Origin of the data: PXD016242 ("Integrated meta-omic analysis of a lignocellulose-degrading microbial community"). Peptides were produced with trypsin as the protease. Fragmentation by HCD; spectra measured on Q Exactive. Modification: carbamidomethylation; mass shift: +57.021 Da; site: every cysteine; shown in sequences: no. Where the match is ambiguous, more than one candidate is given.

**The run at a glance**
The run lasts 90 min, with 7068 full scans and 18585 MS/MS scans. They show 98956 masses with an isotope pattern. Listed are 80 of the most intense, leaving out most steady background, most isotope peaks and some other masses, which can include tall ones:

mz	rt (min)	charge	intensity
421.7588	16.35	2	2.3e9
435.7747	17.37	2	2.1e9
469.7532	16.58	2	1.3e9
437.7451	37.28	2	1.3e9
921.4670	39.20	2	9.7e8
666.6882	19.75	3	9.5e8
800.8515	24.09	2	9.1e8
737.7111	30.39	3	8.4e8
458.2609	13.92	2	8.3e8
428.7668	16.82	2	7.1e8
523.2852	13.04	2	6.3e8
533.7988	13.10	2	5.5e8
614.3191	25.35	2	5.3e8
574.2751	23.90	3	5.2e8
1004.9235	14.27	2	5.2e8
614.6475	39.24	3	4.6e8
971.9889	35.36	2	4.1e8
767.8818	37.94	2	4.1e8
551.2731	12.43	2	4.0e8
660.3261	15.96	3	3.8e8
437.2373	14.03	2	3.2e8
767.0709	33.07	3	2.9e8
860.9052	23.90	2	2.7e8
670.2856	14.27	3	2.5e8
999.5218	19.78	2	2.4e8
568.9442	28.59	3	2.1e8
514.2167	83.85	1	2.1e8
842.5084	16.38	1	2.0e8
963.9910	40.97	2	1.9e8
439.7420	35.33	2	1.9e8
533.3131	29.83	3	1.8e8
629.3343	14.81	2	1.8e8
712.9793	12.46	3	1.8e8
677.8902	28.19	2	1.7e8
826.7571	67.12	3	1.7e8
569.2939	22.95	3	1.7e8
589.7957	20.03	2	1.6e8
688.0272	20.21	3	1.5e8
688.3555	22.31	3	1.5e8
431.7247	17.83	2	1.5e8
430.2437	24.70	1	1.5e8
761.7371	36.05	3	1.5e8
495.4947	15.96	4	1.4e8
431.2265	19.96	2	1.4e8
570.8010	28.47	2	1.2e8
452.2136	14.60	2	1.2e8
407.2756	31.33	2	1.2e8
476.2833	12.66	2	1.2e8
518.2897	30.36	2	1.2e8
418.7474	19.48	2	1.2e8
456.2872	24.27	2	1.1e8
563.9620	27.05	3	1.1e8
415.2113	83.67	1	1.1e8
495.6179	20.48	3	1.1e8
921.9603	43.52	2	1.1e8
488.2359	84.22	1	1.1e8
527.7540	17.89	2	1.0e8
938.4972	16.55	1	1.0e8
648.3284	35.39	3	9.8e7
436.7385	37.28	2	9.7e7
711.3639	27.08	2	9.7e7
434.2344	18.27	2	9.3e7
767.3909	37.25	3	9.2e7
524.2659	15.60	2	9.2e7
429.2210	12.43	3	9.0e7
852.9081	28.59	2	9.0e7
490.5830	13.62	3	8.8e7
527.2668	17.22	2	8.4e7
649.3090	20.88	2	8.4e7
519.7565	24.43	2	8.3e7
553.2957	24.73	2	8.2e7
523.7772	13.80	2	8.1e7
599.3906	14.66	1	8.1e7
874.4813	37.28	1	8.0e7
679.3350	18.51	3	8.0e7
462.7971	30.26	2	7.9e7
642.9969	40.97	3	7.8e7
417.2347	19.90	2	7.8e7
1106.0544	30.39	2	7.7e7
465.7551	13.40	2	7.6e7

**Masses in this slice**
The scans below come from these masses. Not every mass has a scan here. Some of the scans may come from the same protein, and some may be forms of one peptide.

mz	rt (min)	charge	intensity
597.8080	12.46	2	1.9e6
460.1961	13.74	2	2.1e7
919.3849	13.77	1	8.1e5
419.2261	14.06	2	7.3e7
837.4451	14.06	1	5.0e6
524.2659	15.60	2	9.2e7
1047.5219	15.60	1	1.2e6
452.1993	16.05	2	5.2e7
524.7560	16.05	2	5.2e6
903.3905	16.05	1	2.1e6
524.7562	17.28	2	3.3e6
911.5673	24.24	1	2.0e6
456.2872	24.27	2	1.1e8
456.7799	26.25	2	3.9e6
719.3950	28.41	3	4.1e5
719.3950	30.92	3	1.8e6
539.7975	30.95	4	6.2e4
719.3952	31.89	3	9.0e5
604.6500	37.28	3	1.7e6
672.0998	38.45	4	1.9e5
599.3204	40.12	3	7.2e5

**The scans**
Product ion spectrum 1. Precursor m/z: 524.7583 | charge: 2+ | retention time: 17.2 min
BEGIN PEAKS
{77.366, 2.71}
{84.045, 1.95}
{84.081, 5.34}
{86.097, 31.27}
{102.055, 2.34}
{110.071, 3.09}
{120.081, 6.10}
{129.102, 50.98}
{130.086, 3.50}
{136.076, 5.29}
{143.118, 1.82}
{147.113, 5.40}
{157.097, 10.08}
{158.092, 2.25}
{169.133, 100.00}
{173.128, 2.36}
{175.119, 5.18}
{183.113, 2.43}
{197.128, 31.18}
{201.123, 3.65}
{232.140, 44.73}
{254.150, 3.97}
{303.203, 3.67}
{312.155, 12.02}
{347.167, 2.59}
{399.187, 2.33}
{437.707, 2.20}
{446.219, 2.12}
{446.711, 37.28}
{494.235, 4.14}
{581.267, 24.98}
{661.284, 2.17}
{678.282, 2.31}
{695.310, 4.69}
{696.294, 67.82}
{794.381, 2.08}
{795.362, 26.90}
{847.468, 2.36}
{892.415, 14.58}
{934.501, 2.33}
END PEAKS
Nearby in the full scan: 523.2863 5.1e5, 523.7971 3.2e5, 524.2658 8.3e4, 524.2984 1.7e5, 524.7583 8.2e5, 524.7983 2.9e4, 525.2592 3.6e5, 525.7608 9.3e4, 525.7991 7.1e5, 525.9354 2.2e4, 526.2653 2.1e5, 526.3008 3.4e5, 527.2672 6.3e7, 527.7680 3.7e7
Hits:
- GVPVN(+0.98)SFDGR	99%
From: Large ribosomal subunit protein uL5 (rplE, A3DJI4, Acetivibrio thermocellus)
Fragment annotation: [(169.133, "internal-VP-CO"), (696.294, "y(6)"), (129.102, "a(2)"), (232.140, "y(2)"), (446.711, "y(8)++"), (197.128, "internal-VP"), (795.362, "y(7)"), (581.267, "y(5)"), (892.415, "y(8)"), (312.155, "internal-PVN(+0.98)"), (157.097, "b(2)"), (120.081, "immonium F"), (175.119, "y(1)"), (494.235, "y(4)"), (254.150, "b(3)"), (347.167, "y(3)"), (399.187, "internal-PVN(+0.98)S"), (678.282, "y(6)-H2O"), (158.092, "y(1)-NH3"), (437.707, "y(8)-H2O++"), (661.284, "internal-PVN(+0.98)SFD")]

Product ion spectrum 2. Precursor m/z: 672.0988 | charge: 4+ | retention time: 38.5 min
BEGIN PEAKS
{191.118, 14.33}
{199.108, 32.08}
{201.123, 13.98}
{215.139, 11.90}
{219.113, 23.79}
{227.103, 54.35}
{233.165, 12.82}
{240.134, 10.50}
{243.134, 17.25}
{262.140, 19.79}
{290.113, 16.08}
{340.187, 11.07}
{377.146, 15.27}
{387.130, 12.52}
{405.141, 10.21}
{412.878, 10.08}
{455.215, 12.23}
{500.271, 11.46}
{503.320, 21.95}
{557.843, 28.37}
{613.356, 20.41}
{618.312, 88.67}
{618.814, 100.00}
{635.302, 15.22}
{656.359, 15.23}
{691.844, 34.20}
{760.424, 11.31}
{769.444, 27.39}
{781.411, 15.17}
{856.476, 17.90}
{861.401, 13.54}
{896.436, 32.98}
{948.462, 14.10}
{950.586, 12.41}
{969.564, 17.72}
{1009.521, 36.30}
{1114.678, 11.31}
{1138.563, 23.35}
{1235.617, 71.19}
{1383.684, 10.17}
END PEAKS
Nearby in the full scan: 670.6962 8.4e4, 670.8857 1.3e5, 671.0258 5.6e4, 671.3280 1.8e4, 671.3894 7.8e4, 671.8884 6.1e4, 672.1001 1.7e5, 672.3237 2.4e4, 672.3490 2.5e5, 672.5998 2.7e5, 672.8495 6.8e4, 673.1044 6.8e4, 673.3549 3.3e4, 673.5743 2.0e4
Hits:
- GN(+0.98)YSLGVKEQLIFPEIDYDKIDK	85%
From: Large ribosomal subunit protein uL5 (rplE, A3DJI4, Acetivibrio thermocellus)
Fragment annotation: [(618.814, "y(10)++ isotope"), (618.312, "y(10)++"), (1235.617, "y(10)"), (1009.521, "y(8)"), (691.844, "y(11)++"), (896.436, "y(7)"), (1138.563, "y(9)"), (503.320, "y(4)"), (262.140, "y(2)"), (781.411, "y(6)"), (455.215, "internal-PEID"), (340.187, "internal-PEI"), (405.141, "b(4)-H2O")]

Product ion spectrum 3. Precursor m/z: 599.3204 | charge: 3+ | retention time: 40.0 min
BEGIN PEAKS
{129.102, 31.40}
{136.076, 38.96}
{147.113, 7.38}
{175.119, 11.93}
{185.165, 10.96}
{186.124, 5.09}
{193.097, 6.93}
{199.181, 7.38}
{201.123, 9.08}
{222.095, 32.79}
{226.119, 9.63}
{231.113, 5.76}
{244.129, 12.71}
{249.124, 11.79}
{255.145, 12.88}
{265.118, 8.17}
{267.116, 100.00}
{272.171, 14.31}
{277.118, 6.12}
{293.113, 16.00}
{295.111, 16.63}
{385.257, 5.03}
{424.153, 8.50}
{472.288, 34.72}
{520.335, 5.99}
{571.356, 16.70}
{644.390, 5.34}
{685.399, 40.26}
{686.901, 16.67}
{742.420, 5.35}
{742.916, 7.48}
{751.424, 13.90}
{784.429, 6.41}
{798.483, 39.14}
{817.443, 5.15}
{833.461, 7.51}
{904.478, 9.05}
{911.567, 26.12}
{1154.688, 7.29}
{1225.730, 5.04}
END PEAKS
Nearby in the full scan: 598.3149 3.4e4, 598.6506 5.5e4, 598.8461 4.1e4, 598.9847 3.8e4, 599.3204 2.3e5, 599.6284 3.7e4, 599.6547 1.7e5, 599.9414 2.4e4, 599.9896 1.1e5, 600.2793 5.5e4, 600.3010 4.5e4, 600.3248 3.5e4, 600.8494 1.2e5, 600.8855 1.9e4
Hits:
- MYEFADKLINVSLPR	99%
From: Large ribosomal subunit protein uL5 (rplE, A3DJI4, Acetivibrio thermocellus)
Fragment annotation: [(267.116, "a(2)"), (685.399, "y(6)"), (798.483, "y(7)"), (136.076, "immonium Y"), (472.288, "y(4)"), (911.567, "y(8)"), (571.356, "y(5)"), (686.901, "y(12)++"), (295.111, "b(2)"), (293.113, "internal-YE"), (272.171, "y(2)"), (751.424, "y(13)++"), (255.145, "y(2)-NH3"), (244.129, "internal-DK"), (175.119, "y(1)"), (249.124, "internal-EF-CO"), (201.123, "internal-SL"), (424.153, "b(3)"), (265.118, "internal-YE-CO"), (742.916, "y(13)-NH3++"), (1154.688, "y(10)"), (277.118, "internal-EF"), (520.335, "y(9)++"), (742.420, "y(13)-H2O++"), (1225.730, "y(11)"), (385.257, "y(3)")]

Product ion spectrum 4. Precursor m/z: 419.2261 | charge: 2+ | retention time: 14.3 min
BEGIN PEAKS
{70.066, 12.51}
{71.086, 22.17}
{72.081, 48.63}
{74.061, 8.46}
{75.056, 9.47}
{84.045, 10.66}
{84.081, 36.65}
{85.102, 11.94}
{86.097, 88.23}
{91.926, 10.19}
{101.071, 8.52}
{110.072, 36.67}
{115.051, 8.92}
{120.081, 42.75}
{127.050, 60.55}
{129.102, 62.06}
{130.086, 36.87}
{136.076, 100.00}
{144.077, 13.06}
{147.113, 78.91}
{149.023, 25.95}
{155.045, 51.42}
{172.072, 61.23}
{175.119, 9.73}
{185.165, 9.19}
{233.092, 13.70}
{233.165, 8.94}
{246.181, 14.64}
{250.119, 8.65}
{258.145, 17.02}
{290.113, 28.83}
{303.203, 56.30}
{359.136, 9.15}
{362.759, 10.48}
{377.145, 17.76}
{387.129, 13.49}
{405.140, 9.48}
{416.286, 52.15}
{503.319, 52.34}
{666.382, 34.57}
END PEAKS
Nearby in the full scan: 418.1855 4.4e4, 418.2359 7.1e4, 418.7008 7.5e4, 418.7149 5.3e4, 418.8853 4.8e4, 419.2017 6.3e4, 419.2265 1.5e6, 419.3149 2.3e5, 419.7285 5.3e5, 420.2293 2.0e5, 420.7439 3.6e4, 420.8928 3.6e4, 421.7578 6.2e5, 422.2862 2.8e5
Hits:
- GNYSLGVK	99%
From: Large ribosomal subunit protein uL5 (rplE, A3DJI4, Acetivibrio thermocellus)
Fragment annotation: [(136.076, "immonium Y"), (86.097, "immonium L/I"), (147.113, "y(1)"), (129.102, "y(1)-H2O"), (172.072, "b(2)"), (303.203, "y(3)"), (503.319, "y(5)"), (416.286, "y(4)"), (155.045, "b(2)-NH3"), (72.081, "immonium V"), (130.086, "y(1)-NH3"), (84.081, "immonium K-NH3"), (666.382, "y(6)"), (258.145, "internal-SLG"), (246.181, "y(2)"), (144.077, "a(2)"), (405.140, "b(4)-NH3")]

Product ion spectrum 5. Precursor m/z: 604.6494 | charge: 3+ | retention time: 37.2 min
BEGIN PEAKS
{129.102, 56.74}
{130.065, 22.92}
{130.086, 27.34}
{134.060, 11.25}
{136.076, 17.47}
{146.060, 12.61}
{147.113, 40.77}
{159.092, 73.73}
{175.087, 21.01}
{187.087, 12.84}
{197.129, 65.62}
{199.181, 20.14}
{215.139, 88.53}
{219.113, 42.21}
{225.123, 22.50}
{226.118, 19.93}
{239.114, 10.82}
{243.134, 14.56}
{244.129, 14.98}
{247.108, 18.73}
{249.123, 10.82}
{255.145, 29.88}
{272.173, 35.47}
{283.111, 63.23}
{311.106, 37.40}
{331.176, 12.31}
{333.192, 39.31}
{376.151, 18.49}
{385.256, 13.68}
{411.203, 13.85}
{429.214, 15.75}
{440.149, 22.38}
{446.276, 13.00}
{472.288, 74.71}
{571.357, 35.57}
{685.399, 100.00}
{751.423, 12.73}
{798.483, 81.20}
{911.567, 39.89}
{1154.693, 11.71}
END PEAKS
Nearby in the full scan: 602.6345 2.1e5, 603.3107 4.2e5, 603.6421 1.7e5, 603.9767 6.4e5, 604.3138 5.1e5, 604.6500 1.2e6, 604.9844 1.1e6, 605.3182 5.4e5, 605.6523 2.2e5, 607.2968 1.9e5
Relative to scan 3, this peptide measures about 15.99 Da heavier. The peaks in common include that scan's y(3), y(4), y(5), y(6), y(7), y(8), y(10) and y(13)++. Moved by the same mass: scan 3's b(2) to 311.106, b(3) to 440.149.
Hits:
- M(+15.99)YEFADKLINVSLPR	99%
From: Large ribosomal subunit protein uL5 (rplE, A3DJI4, Acetivibrio thermocellus)
Fragment annotation: [(685.399, "y(6)"), (798.483, "y(7)"), (472.288, "y(4)"), (283.111, "a(2)"), (219.113, "internal-FA"), (911.567, "y(8)"), (311.106, "b(2)"), (571.357, "y(5)"), (272.173, "y(2)"), (255.145, "y(2)-NH3"), (440.149, "b(3)"), (247.108, "b(2)-CH4SO"), (376.151, "b(3)-CH4SO"), (136.076, "immonium Y"), (244.129, "internal-DK"), (385.256, "y(3)"), (751.423, "y(13)++"), (1154.693, "y(10)")]

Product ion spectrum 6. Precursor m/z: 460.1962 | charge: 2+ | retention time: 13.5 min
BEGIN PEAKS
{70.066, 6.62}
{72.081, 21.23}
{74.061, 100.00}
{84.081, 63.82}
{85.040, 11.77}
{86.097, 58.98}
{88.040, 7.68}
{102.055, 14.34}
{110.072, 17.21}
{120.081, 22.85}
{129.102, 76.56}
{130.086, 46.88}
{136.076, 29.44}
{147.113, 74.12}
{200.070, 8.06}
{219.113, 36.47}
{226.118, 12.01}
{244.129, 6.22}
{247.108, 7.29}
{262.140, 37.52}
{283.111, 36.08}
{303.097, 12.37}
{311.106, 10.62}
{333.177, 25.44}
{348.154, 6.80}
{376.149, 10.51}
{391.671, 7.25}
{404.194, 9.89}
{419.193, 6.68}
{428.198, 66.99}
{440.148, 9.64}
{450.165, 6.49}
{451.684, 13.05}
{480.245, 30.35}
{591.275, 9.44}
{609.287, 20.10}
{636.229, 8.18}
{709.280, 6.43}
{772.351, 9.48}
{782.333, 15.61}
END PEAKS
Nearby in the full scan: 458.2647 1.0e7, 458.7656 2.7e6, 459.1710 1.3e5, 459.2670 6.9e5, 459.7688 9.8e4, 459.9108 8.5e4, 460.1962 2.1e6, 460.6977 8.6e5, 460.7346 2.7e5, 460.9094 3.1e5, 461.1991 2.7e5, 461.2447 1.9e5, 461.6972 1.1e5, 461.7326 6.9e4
Compared with scan 5, this peptide measures about 892.55 Da lighter. Recurring here: that scan's b(2) and b(3). Moved by the same mass: that scan's y(10) to 262.140 (y(2) here).
Hits:
- M(+15.99)YEFADK	99%
From: Large ribosomal subunit protein uL5 (rplE, A3DJI4, Acetivibrio thermocellus)
Fragment annotation: [(129.102, "y(1)-H2O"), (147.113, "y(1)"), (428.198, "precursor-CH4SO++"), (84.081, "immonium K-NH3"), (130.086, "y(1)-NH3"), (262.140, "y(2)"), (283.111, "a(2)"), (480.245, "y(4)"), (136.076, "immonium Y"), (333.177, "y(3)"), (120.081, "immonium F"), (609.287, "y(5)"), (102.055, "immonium E"), (451.684, "precursor-NH3++"), (311.106, "b(2)"), (376.149, "b(3)-CH4SO"), (440.148, "b(3)"), (772.351, "y(6)"), (591.275, "y(5)-H2O"), (88.040, "immonium D"), (247.108, "b(2)-CH4SO"), (348.154, "internal-EFA"), (709.280, "b(6)-CH4SO"), (244.129, "y(2)-H2O")]

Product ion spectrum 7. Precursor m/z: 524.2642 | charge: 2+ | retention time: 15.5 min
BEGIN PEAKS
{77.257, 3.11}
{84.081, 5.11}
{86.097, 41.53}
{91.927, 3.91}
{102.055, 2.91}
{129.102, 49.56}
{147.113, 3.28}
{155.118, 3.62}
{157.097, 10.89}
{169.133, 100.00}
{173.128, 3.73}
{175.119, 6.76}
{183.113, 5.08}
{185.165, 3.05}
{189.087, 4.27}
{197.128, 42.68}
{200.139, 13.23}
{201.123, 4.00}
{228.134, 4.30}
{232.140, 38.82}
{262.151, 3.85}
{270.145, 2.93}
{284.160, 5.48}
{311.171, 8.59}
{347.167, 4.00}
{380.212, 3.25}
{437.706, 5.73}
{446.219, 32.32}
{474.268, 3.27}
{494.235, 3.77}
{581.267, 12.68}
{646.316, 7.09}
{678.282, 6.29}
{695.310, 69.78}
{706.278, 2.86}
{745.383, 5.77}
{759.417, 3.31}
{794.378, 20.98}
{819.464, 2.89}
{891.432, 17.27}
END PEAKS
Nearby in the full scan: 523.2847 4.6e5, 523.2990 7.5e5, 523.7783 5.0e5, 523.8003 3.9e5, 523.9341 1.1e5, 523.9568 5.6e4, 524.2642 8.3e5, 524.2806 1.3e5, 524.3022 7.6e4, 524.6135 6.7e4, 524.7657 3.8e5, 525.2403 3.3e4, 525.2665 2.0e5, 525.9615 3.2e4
Against scan 1, this peptide measures about 0.99 Da lighter. Recurring here: that scan's b(2), y(1), y(2), y(3), y(4) and y(5). Moved by the same mass, divided by the ion's charge: that scan's y(6) to 695.310, y(7) to 794.378, y(8) to 891.432, y(8)++ to 446.219.
Hits:
- GVPVNSFDGR	99%
From: Large ribosomal subunit protein uL5 (rplE, A3DJI4, Acetivibrio thermocellus)
Fragment annotation: [(169.133, "internal-VP-CO"), (695.310, "y(6)"), (129.102, "a(2)"), (197.128, "internal-VP"), (232.140, "y(2)"), (446.219, "y(8)++"), (794.378, "y(7)"), (891.432, "y(8)"), (581.267, "y(5)"), (157.097, "b(2)"), (311.171, "internal-PVN"), (175.119, "y(1)"), (678.282, "y(6)-NH3"), (437.706, "y(8)-NH3++"), (347.167, "y(3)"), (494.235, "y(4)")]

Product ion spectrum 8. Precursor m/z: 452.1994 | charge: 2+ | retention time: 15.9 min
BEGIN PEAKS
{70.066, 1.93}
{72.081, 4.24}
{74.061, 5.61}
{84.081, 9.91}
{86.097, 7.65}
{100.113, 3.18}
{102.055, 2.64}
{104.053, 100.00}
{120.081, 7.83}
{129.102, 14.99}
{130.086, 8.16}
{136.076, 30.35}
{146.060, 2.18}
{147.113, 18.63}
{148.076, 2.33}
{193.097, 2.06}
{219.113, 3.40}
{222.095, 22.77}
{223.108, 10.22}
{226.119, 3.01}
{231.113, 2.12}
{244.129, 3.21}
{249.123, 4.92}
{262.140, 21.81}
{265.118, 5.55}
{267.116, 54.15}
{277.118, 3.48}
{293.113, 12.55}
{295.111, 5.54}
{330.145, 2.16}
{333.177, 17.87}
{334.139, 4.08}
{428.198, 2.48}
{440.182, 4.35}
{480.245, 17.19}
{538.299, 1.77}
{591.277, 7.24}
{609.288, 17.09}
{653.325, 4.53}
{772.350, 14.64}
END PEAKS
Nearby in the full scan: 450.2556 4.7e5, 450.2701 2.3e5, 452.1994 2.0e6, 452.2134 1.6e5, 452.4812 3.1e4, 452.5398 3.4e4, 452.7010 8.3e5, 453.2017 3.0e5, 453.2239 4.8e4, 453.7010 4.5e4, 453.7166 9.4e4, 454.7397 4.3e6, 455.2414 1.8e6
Relative to scan 6, this peptide measures about 15.99 Da lighter. Recurring here: that scan's y(1), y(2), y(3), y(4), y(5) and y(6). Moved by the same mass: that scan's b(2) to 295.111.
Hits:
- MYEFADK	99%
From: Large ribosomal subunit protein uL5 (rplE, A3DJI4, Acetivibrio thermocellus)
Fragment annotation: [(104.053, "immonium M"), (267.116, "a(2)"), (136.076, "immonium Y"), (262.140, "y(2)"), (147.113, "y(1)"), (333.177, "y(3)"), (480.245, "y(4)"), (609.288, "y(5)"), (129.102, "y(1)-H2O"), (772.350, "y(6)"), (293.113, "internal-YE"), (84.081, "immonium K-NH3"), (130.086, "y(1)-NH3"), (120.081, "immonium F"), (591.277, "y(5)-H2O"), (265.118, "internal-YE-CO"), (295.111, "b(2)"), (249.123, "internal-EF-CO"), (440.182, "internal-YEF"), (334.139, "internal-FAD"), (277.118, "internal-EF"), (219.113, "internal-FA"), (244.129, "y(2)-H2O"), (102.055, "immonium E")]

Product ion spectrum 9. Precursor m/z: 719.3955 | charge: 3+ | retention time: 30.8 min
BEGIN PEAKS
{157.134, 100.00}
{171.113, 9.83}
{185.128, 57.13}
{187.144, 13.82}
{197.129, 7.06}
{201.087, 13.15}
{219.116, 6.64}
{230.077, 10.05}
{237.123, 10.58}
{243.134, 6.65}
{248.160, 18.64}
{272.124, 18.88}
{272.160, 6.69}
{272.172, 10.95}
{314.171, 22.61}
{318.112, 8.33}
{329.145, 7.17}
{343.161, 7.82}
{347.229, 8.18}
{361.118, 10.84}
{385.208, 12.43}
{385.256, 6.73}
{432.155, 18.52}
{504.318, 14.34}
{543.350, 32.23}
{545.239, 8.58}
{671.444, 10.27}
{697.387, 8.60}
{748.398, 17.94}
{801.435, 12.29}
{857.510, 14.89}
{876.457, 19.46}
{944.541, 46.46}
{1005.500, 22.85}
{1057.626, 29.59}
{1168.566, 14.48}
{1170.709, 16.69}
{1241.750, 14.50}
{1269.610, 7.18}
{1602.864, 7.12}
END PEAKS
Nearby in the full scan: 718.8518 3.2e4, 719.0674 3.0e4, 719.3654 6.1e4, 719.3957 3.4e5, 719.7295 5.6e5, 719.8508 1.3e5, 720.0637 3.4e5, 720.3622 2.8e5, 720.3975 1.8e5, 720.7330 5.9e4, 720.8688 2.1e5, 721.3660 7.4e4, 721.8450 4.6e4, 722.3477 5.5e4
Hits:
- AIEAAVNDMALISGQ(+0.98)KPVVTK	95%
From: Large ribosomal subunit protein uL5 (rplE, A3DJI4, Acetivibrio thermocellus)
Fragment annotation: [(157.134, "a(2)"), (185.128, "b(2)"), (944.541, "y(9)"), (543.350, "y(5)"), (1057.626, "y(10)"), (314.171, "b(3)"), (272.124, "internal-EAA"), (248.160, "y(2)"), (432.155, "internal-NDMA"), (1170.709, "y(11)"), (857.510, "y(8)"), (1241.750, "y(12)"), (201.087, "internal-EA"), (385.208, "b(4)"), (801.435, "y(15)++"), (361.118, "internal-NDM"), (671.444, "y(6)"), (230.077, "internal-ND"), (171.113, "internal-AV"), (318.112, "internal-DMA"), (347.229, "y(3)"), (329.145, "internal-VND"), (197.129, "internal-PV"), (243.134, "internal-IE")]

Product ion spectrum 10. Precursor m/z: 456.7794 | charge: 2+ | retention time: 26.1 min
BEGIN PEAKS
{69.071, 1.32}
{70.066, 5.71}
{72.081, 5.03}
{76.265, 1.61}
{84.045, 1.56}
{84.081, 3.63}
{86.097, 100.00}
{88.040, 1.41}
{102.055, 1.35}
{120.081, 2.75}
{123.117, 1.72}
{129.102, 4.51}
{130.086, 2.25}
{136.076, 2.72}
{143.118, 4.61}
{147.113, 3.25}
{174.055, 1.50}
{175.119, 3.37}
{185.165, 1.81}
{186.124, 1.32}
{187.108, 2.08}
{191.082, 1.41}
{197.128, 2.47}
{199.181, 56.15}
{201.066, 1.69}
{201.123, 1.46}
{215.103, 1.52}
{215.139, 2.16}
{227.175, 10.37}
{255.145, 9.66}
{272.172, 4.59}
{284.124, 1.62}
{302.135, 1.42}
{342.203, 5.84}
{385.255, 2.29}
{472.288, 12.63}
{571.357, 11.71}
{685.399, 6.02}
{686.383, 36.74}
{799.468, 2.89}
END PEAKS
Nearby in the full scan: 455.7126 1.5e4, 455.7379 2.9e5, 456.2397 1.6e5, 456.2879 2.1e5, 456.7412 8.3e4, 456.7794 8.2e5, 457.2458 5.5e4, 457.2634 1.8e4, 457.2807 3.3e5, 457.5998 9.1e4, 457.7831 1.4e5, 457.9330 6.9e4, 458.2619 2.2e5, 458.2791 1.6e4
Against scan 3, this peptide measures about 883.40 Da lighter. The peaks in common include scan 3's y(1), y(2), y(3), y(4) and y(5).
Hits:
- LIN(+0.98)VSLPR	99%
From: Large ribosomal subunit protein uL5 (rplE, A3DJI4, Acetivibrio thermocellus)
Fragment annotation: [(86.097, "immonium L/I"), (199.181, "a(2)"), (686.383, "y(6)"), (472.288, "y(4)"), (571.357, "y(5)"), (227.175, "b(2)"), (255.145, "y(2)-NH3"), (342.203, "b(3)"), (70.066, "immonium P"), (72.081, "immonium V"), (272.172, "y(2)"), (175.119, "y(1)"), (799.468, "y(7)"), (385.255, "y(3)"), (187.108, "internal-VS"), (284.124, "internal-N(+0.98)VS-H2O"), (215.103, "internal-N(+0.98)V"), (201.123, "internal-SL"), (302.135, "internal-N(+0.98)VS")]

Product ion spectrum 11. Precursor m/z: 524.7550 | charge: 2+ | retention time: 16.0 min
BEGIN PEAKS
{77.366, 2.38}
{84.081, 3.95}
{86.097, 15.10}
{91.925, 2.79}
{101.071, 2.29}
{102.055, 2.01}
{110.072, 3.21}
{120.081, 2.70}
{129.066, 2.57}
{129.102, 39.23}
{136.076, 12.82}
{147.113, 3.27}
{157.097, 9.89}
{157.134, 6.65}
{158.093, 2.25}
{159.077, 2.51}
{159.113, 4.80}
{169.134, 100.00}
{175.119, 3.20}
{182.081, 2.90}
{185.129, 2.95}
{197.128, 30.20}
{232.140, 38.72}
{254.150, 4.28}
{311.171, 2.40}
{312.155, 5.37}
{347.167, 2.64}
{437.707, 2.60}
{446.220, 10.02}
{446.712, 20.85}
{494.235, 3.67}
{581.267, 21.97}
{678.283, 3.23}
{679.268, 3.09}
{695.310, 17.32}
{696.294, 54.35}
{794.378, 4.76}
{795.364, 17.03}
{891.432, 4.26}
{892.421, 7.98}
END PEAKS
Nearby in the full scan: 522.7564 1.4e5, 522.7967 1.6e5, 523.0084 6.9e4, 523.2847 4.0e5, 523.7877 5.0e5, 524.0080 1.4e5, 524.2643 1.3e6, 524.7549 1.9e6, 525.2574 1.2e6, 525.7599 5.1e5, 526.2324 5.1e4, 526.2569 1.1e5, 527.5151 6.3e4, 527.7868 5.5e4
The same precursor as scan 1. Recurring here: scan 1's y(2), y(3), y(4), y(5), y(6), y(7), y(8) and y(8)++.
Hits:
- GVPVN(+0.98)SFDGR	99%
From: Large ribosomal subunit protein uL5 (rplE, A3DJI4, Acetivibrio thermocellus)
Fragment annotation: [(169.134, "internal-VP-CO"), (696.294, "y(6)"), (129.102, "a(2)"), (232.140, "y(2)"), (197.128, "internal-VP"), (581.267, "y(5)"), (446.712, "y(8)++"), (795.364, "y(7)"), (157.097, "b(2)"), (892.421, "y(8)"), (312.155, "internal-PVN(+0.98)"), (254.150, "b(3)"), (494.235, "y(4)"), (678.283, "y(6)-H2O"), (175.119, "y(1)"), (679.268, "y(6)-NH3"), (120.081, "immonium F"), (347.167, "y(3)"), (437.707, "y(8)-H2O++"), (158.093, "y(1)-NH3")]

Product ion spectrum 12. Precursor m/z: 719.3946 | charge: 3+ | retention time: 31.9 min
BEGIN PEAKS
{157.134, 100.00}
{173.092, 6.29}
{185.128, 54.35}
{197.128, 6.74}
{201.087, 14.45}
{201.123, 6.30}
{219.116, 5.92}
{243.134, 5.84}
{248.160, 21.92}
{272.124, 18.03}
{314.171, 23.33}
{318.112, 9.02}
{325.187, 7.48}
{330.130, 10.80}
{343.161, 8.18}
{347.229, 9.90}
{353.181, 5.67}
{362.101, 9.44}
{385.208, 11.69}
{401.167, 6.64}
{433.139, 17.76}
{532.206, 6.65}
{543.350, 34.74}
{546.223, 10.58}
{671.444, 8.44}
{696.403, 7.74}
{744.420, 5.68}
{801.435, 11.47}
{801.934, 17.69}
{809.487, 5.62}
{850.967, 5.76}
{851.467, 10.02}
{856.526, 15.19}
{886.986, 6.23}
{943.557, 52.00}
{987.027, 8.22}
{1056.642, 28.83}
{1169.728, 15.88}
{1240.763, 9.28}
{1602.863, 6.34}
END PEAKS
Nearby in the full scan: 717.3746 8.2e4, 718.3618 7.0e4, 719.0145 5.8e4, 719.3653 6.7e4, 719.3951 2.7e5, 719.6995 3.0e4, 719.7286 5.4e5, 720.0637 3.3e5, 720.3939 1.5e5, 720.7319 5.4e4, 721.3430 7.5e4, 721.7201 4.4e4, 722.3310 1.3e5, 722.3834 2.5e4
Same precursor as scan 9. A modification may sit on another residue here, which would move the fragments between the two sites. Shared peaks include scan 9's b(2), b(3), b(4), y(2), y(3), y(5), y(6) and y(15)++.
Hits:
- AIEAAVN(+0.98)DMALISGQKPVVTK	90%
From: Large ribosomal subunit protein uL5 (rplE, A3DJI4, Acetivibrio thermocellus)
Fragment annotation: [(157.134, "a(2)"), (185.128, "b(2)"), (943.557, "y(9)"), (543.350, "y(5)"), (1056.642, "y(10)"), (314.171, "b(3)"), (248.160, "y(2)"), (272.124, "internal-EAA"), (433.139, "internal-N(+0.98)DMA"), (801.934, "y(15)++ isotope"), (1169.728, "y(11)"), (856.526, "y(8)"), (201.087, "internal-EA"), (385.208, "b(4)"), (801.435, "y(15)++"), (330.130, "internal-VN(+0.98)D"), (851.467, "y(16)++ isotope"), (347.229, "y(3)"), (362.101, "internal-N(+0.98)DM"), (1240.763, "y(12)"), (318.112, "internal-DMA"), (671.444, "y(6)"), (197.128, "internal-PV"), (401.167, "internal-AVN(+0.98)D"), (201.123, "internal-IS"), (173.092, "internal-EA-CO"), (243.134, "internal-IE"), (850.967, "y(16)++")]

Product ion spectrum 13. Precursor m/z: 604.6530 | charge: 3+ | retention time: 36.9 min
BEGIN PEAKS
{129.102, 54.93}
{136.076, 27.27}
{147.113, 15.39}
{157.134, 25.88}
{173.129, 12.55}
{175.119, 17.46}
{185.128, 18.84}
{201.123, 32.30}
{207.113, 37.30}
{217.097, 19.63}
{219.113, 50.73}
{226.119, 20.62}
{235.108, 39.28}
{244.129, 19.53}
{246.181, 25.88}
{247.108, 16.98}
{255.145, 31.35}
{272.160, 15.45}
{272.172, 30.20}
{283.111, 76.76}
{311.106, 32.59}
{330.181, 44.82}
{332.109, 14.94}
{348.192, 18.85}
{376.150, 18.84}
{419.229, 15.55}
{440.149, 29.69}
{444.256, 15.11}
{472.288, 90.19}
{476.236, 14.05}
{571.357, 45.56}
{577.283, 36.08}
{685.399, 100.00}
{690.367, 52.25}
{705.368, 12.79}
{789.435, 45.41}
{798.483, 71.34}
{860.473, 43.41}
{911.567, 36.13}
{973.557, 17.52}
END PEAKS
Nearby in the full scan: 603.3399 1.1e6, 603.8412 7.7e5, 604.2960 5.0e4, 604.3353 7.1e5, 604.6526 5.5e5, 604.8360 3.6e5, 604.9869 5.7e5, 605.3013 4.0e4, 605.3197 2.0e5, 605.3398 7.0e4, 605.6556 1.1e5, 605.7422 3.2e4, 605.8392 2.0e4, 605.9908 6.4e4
The same precursor as scan 5 and at about the same time. Recurring here: scan 5's b(2), b(3), y(2), y(4), y(5), y(6), y(7) and y(8).
Hits:
- M(+15.99)YEFADKLINVSLPR	99%
From: Large ribosomal subunit protein uL5 (rplE, A3DJI4, Acetivibrio thermocellus)
Fragment annotation: [(685.399, "y(6)"), (472.288, "y(4)"), (283.111, "a(2)"), (798.483, "y(7)"), (219.113, "internal-FA"), (571.357, "y(5)"), (911.567, "y(8)"), (311.106, "b(2)"), (201.123, "internal-SL"), (255.145, "y(2)-NH3"), (272.172, "y(2)"), (440.149, "b(3)"), (136.076, "immonium Y"), (244.129, "internal-DK"), (376.150, "b(3)-CH4SO"), (175.119, "y(1)"), (247.108, "b(2)-CH4SO"), (173.129, "internal-SL-CO")]

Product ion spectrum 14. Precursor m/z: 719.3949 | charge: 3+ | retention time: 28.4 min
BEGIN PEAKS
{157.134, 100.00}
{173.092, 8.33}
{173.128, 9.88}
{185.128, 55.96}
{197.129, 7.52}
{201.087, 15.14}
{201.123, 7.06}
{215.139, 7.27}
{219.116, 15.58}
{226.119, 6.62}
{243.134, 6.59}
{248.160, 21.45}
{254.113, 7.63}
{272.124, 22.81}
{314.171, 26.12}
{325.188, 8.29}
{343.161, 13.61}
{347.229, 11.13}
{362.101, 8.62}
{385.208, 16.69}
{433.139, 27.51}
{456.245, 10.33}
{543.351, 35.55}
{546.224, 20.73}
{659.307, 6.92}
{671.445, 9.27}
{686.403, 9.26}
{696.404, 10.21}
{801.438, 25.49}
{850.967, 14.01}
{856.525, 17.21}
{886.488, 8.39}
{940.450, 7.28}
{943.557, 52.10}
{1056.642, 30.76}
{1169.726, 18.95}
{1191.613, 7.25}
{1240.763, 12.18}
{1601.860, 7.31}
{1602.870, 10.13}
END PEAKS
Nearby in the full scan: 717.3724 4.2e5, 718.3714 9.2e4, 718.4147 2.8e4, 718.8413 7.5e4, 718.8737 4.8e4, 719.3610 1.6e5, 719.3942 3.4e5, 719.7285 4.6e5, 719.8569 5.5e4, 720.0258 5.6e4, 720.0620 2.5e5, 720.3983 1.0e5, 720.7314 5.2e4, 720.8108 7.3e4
Same precursor as scan 12, but 3 min earlier. The peaks in common include that scan's y(6), y(8), y(9), y(10), y(11), y(12), y(15)++ and y(16)++.
Hits:
- AIEAAVN(+0.98)DMALISGQKPVVTK	98%
From: Large ribosomal subunit protein uL5 (rplE, A3DJI4, Acetivibrio thermocellus)
Fragment annotation: [(157.134, "a(2)"), (185.128, "b(2)"), (943.557, "y(9)"), (543.351, "y(5)"), (1056.642, "y(10)"), (433.139, "internal-N(+0.98)DMA"), (314.171, "b(3)"), (801.438, "y(15)++"), (272.124, "internal-EAA"), (248.160, "y(2)"), (1169.726, "y(11)"), (856.525, "y(8)"), (385.208, "b(4)"), (201.087, "internal-EA"), (850.967, "y(16)++"), (1240.763, "y(12)"), (347.229, "y(3)"), (456.245, "b(5)"), (1602.870, "y(15) isotope"), (173.128, "internal-IS-CO"), (671.445, "y(6)"), (686.403, "y(13)++"), (362.101, "internal-N(+0.98)DM"), (886.488, "y(17)++"), (173.092, "internal-EA-CO"), (254.113, "internal-EAA-H2O"), (197.129, "internal-PV"), (1601.860, "y(15)"), (215.139, "y(4)-NH3++"), (201.123, "internal-IS"), (243.134, "internal-IE")]

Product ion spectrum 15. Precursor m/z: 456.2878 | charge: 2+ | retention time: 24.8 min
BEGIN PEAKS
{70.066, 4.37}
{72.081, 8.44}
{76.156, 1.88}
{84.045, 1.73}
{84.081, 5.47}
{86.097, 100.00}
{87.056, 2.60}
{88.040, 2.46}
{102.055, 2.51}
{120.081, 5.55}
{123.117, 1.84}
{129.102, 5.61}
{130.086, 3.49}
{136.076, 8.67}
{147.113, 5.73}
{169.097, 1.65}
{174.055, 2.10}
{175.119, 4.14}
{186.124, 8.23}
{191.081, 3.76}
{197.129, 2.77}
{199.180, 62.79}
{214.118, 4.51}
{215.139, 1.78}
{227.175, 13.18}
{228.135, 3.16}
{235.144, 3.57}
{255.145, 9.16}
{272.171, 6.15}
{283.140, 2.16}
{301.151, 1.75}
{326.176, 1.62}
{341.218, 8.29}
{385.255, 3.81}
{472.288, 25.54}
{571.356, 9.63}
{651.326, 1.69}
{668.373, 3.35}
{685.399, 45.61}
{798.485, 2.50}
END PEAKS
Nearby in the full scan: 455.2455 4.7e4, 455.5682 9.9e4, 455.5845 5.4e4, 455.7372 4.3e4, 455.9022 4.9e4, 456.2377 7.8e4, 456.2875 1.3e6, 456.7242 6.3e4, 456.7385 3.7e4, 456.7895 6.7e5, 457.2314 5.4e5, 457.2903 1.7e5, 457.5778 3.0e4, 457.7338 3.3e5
Compared with scan 10, the neutral mass is about 0.98 Da lighter. Recurring here: that scan's b(2), y(1), y(2), y(3), y(4) and y(5). Shifted by that mass: that scan's b(3) to 341.218, y(6) to 685.399, y(7) to 798.485.
Hits:
- LINVSLPR	99%
From: Large ribosomal subunit protein uL5 (rplE, A3DJI4, Acetivibrio thermocellus)
Fragment annotation: [(86.097, "immonium L/I"), (199.180, "a(2)"), (685.399, "y(6)"), (472.288, "y(4)"), (227.175, "b(2)"), (571.356, "y(5)"), (255.145, "y(2)-NH3"), (72.081, "immonium V"), (341.218, "b(3)"), (186.124, "internal-NV-CO"), (272.171, "y(2)"), (214.118, "internal-NV"), (70.066, "immonium P"), (175.119, "y(1)"), (385.255, "y(3)"), (668.373, "y(6)-NH3"), (228.135, "y(4)-NH3++"), (87.056, "immonium N"), (798.485, "y(7)"), (283.140, "internal-NVS-H2O"), (301.151, "internal-NVS")]

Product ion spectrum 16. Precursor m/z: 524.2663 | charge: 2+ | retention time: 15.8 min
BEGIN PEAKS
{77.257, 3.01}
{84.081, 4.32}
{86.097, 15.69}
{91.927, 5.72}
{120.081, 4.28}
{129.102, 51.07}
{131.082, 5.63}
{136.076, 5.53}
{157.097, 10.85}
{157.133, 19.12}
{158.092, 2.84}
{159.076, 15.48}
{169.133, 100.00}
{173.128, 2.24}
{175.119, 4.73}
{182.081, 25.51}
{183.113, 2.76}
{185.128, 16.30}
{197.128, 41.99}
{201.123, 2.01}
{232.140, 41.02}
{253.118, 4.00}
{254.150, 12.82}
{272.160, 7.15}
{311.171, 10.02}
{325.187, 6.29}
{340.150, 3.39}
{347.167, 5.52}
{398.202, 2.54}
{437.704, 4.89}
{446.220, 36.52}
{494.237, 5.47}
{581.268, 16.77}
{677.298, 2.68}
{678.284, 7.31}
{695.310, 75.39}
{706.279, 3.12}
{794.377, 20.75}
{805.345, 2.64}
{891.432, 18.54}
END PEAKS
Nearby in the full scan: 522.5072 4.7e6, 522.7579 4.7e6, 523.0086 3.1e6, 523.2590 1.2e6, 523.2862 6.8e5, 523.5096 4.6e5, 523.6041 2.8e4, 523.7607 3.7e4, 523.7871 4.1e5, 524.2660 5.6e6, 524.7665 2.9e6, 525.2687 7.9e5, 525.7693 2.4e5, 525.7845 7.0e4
Same precursor as scan 7 and at about the same time. Recurring here: that scan's y(2), y(3), y(4), y(5), y(6), y(7), y(8) and y(8)++.
Hits:
- GVPVNSFDGR	99%
From: Large ribosomal subunit protein uL5 (rplE, A3DJI4, Acetivibrio thermocellus)
Fragment annotation: [(169.133, "internal-VP-CO"), (695.310, "y(6)"), (129.102, "a(2)"), (197.128, "internal-VP"), (232.140, "y(2)"), (446.220, "y(8)++"), (794.377, "y(7)"), (891.432, "y(8)"), (581.268, "y(5)"), (254.150, "b(3)"), (157.097, "b(2)"), (311.171, "internal-PVN"), (678.284, "y(6)-NH3"), (347.167, "y(3)"), (494.237, "y(4)"), (437.704, "y(8)-NH3++"), (175.119, "y(1)"), (120.081, "immonium F"), (158.092, "y(1)-NH3"), (677.298, "y(6)-H2O"), (398.202, "internal-PVNS")]

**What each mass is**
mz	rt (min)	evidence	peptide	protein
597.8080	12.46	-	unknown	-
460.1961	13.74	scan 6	M(+15.99)YEFADK	rplE
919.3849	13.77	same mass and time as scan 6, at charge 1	M(+15.99)YEFADK	rplE
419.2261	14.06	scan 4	GNYSLGVK	rplE
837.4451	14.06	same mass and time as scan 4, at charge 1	GNYSLGVK	rplE
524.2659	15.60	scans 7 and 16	GVPVNSFDGR	rplE
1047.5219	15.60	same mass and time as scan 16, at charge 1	GVPVNSFDGR	rplE
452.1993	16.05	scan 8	MYEFADK	rplE
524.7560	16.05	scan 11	GVPVN(+0.98)SFDGR	rplE
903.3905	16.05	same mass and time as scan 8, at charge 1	MYEFADK	rplE
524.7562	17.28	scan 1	GVPVN(+0.98)SFDGR	rplE
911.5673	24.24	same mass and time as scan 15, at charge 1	LINVSLPR	rplE
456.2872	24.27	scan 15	LINVSLPR	rplE
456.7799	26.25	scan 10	LIN(+0.98)VSLPR	rplE
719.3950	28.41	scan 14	AIEAAVN(+0.98)DMALISGQKPVVTK	rplE
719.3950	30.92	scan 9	AIEAAVNDMALISGQ(+0.98)KPVVTK	rplE
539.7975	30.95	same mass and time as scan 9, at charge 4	AIEAAVNDMALISGQ(+0.98)KPVVTK	rplE
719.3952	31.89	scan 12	AIEAAVN(+0.98)DMALISGQKPVVTK	rplE
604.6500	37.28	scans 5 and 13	M(+15.99)YEFADKLINVSLPR	rplE
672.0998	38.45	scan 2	GN(+0.98)YSLGVKEQLIFPEIDYDKIDK	rplE
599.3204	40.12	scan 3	MYEFADKLINVSLPR	rplE

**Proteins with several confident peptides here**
- Scans 1, 2, 3, 4, 5, 6, 7, 8, 9, 10, 11, 12, 13, 14, 15 and 16: 7 peptides of Large ribosomal subunit protein uL5 (rplE, A3DJI4, Acetivibrio thermocellus). These scans cover residues 51-71, 98-112 and 118-150 of its 182 residues.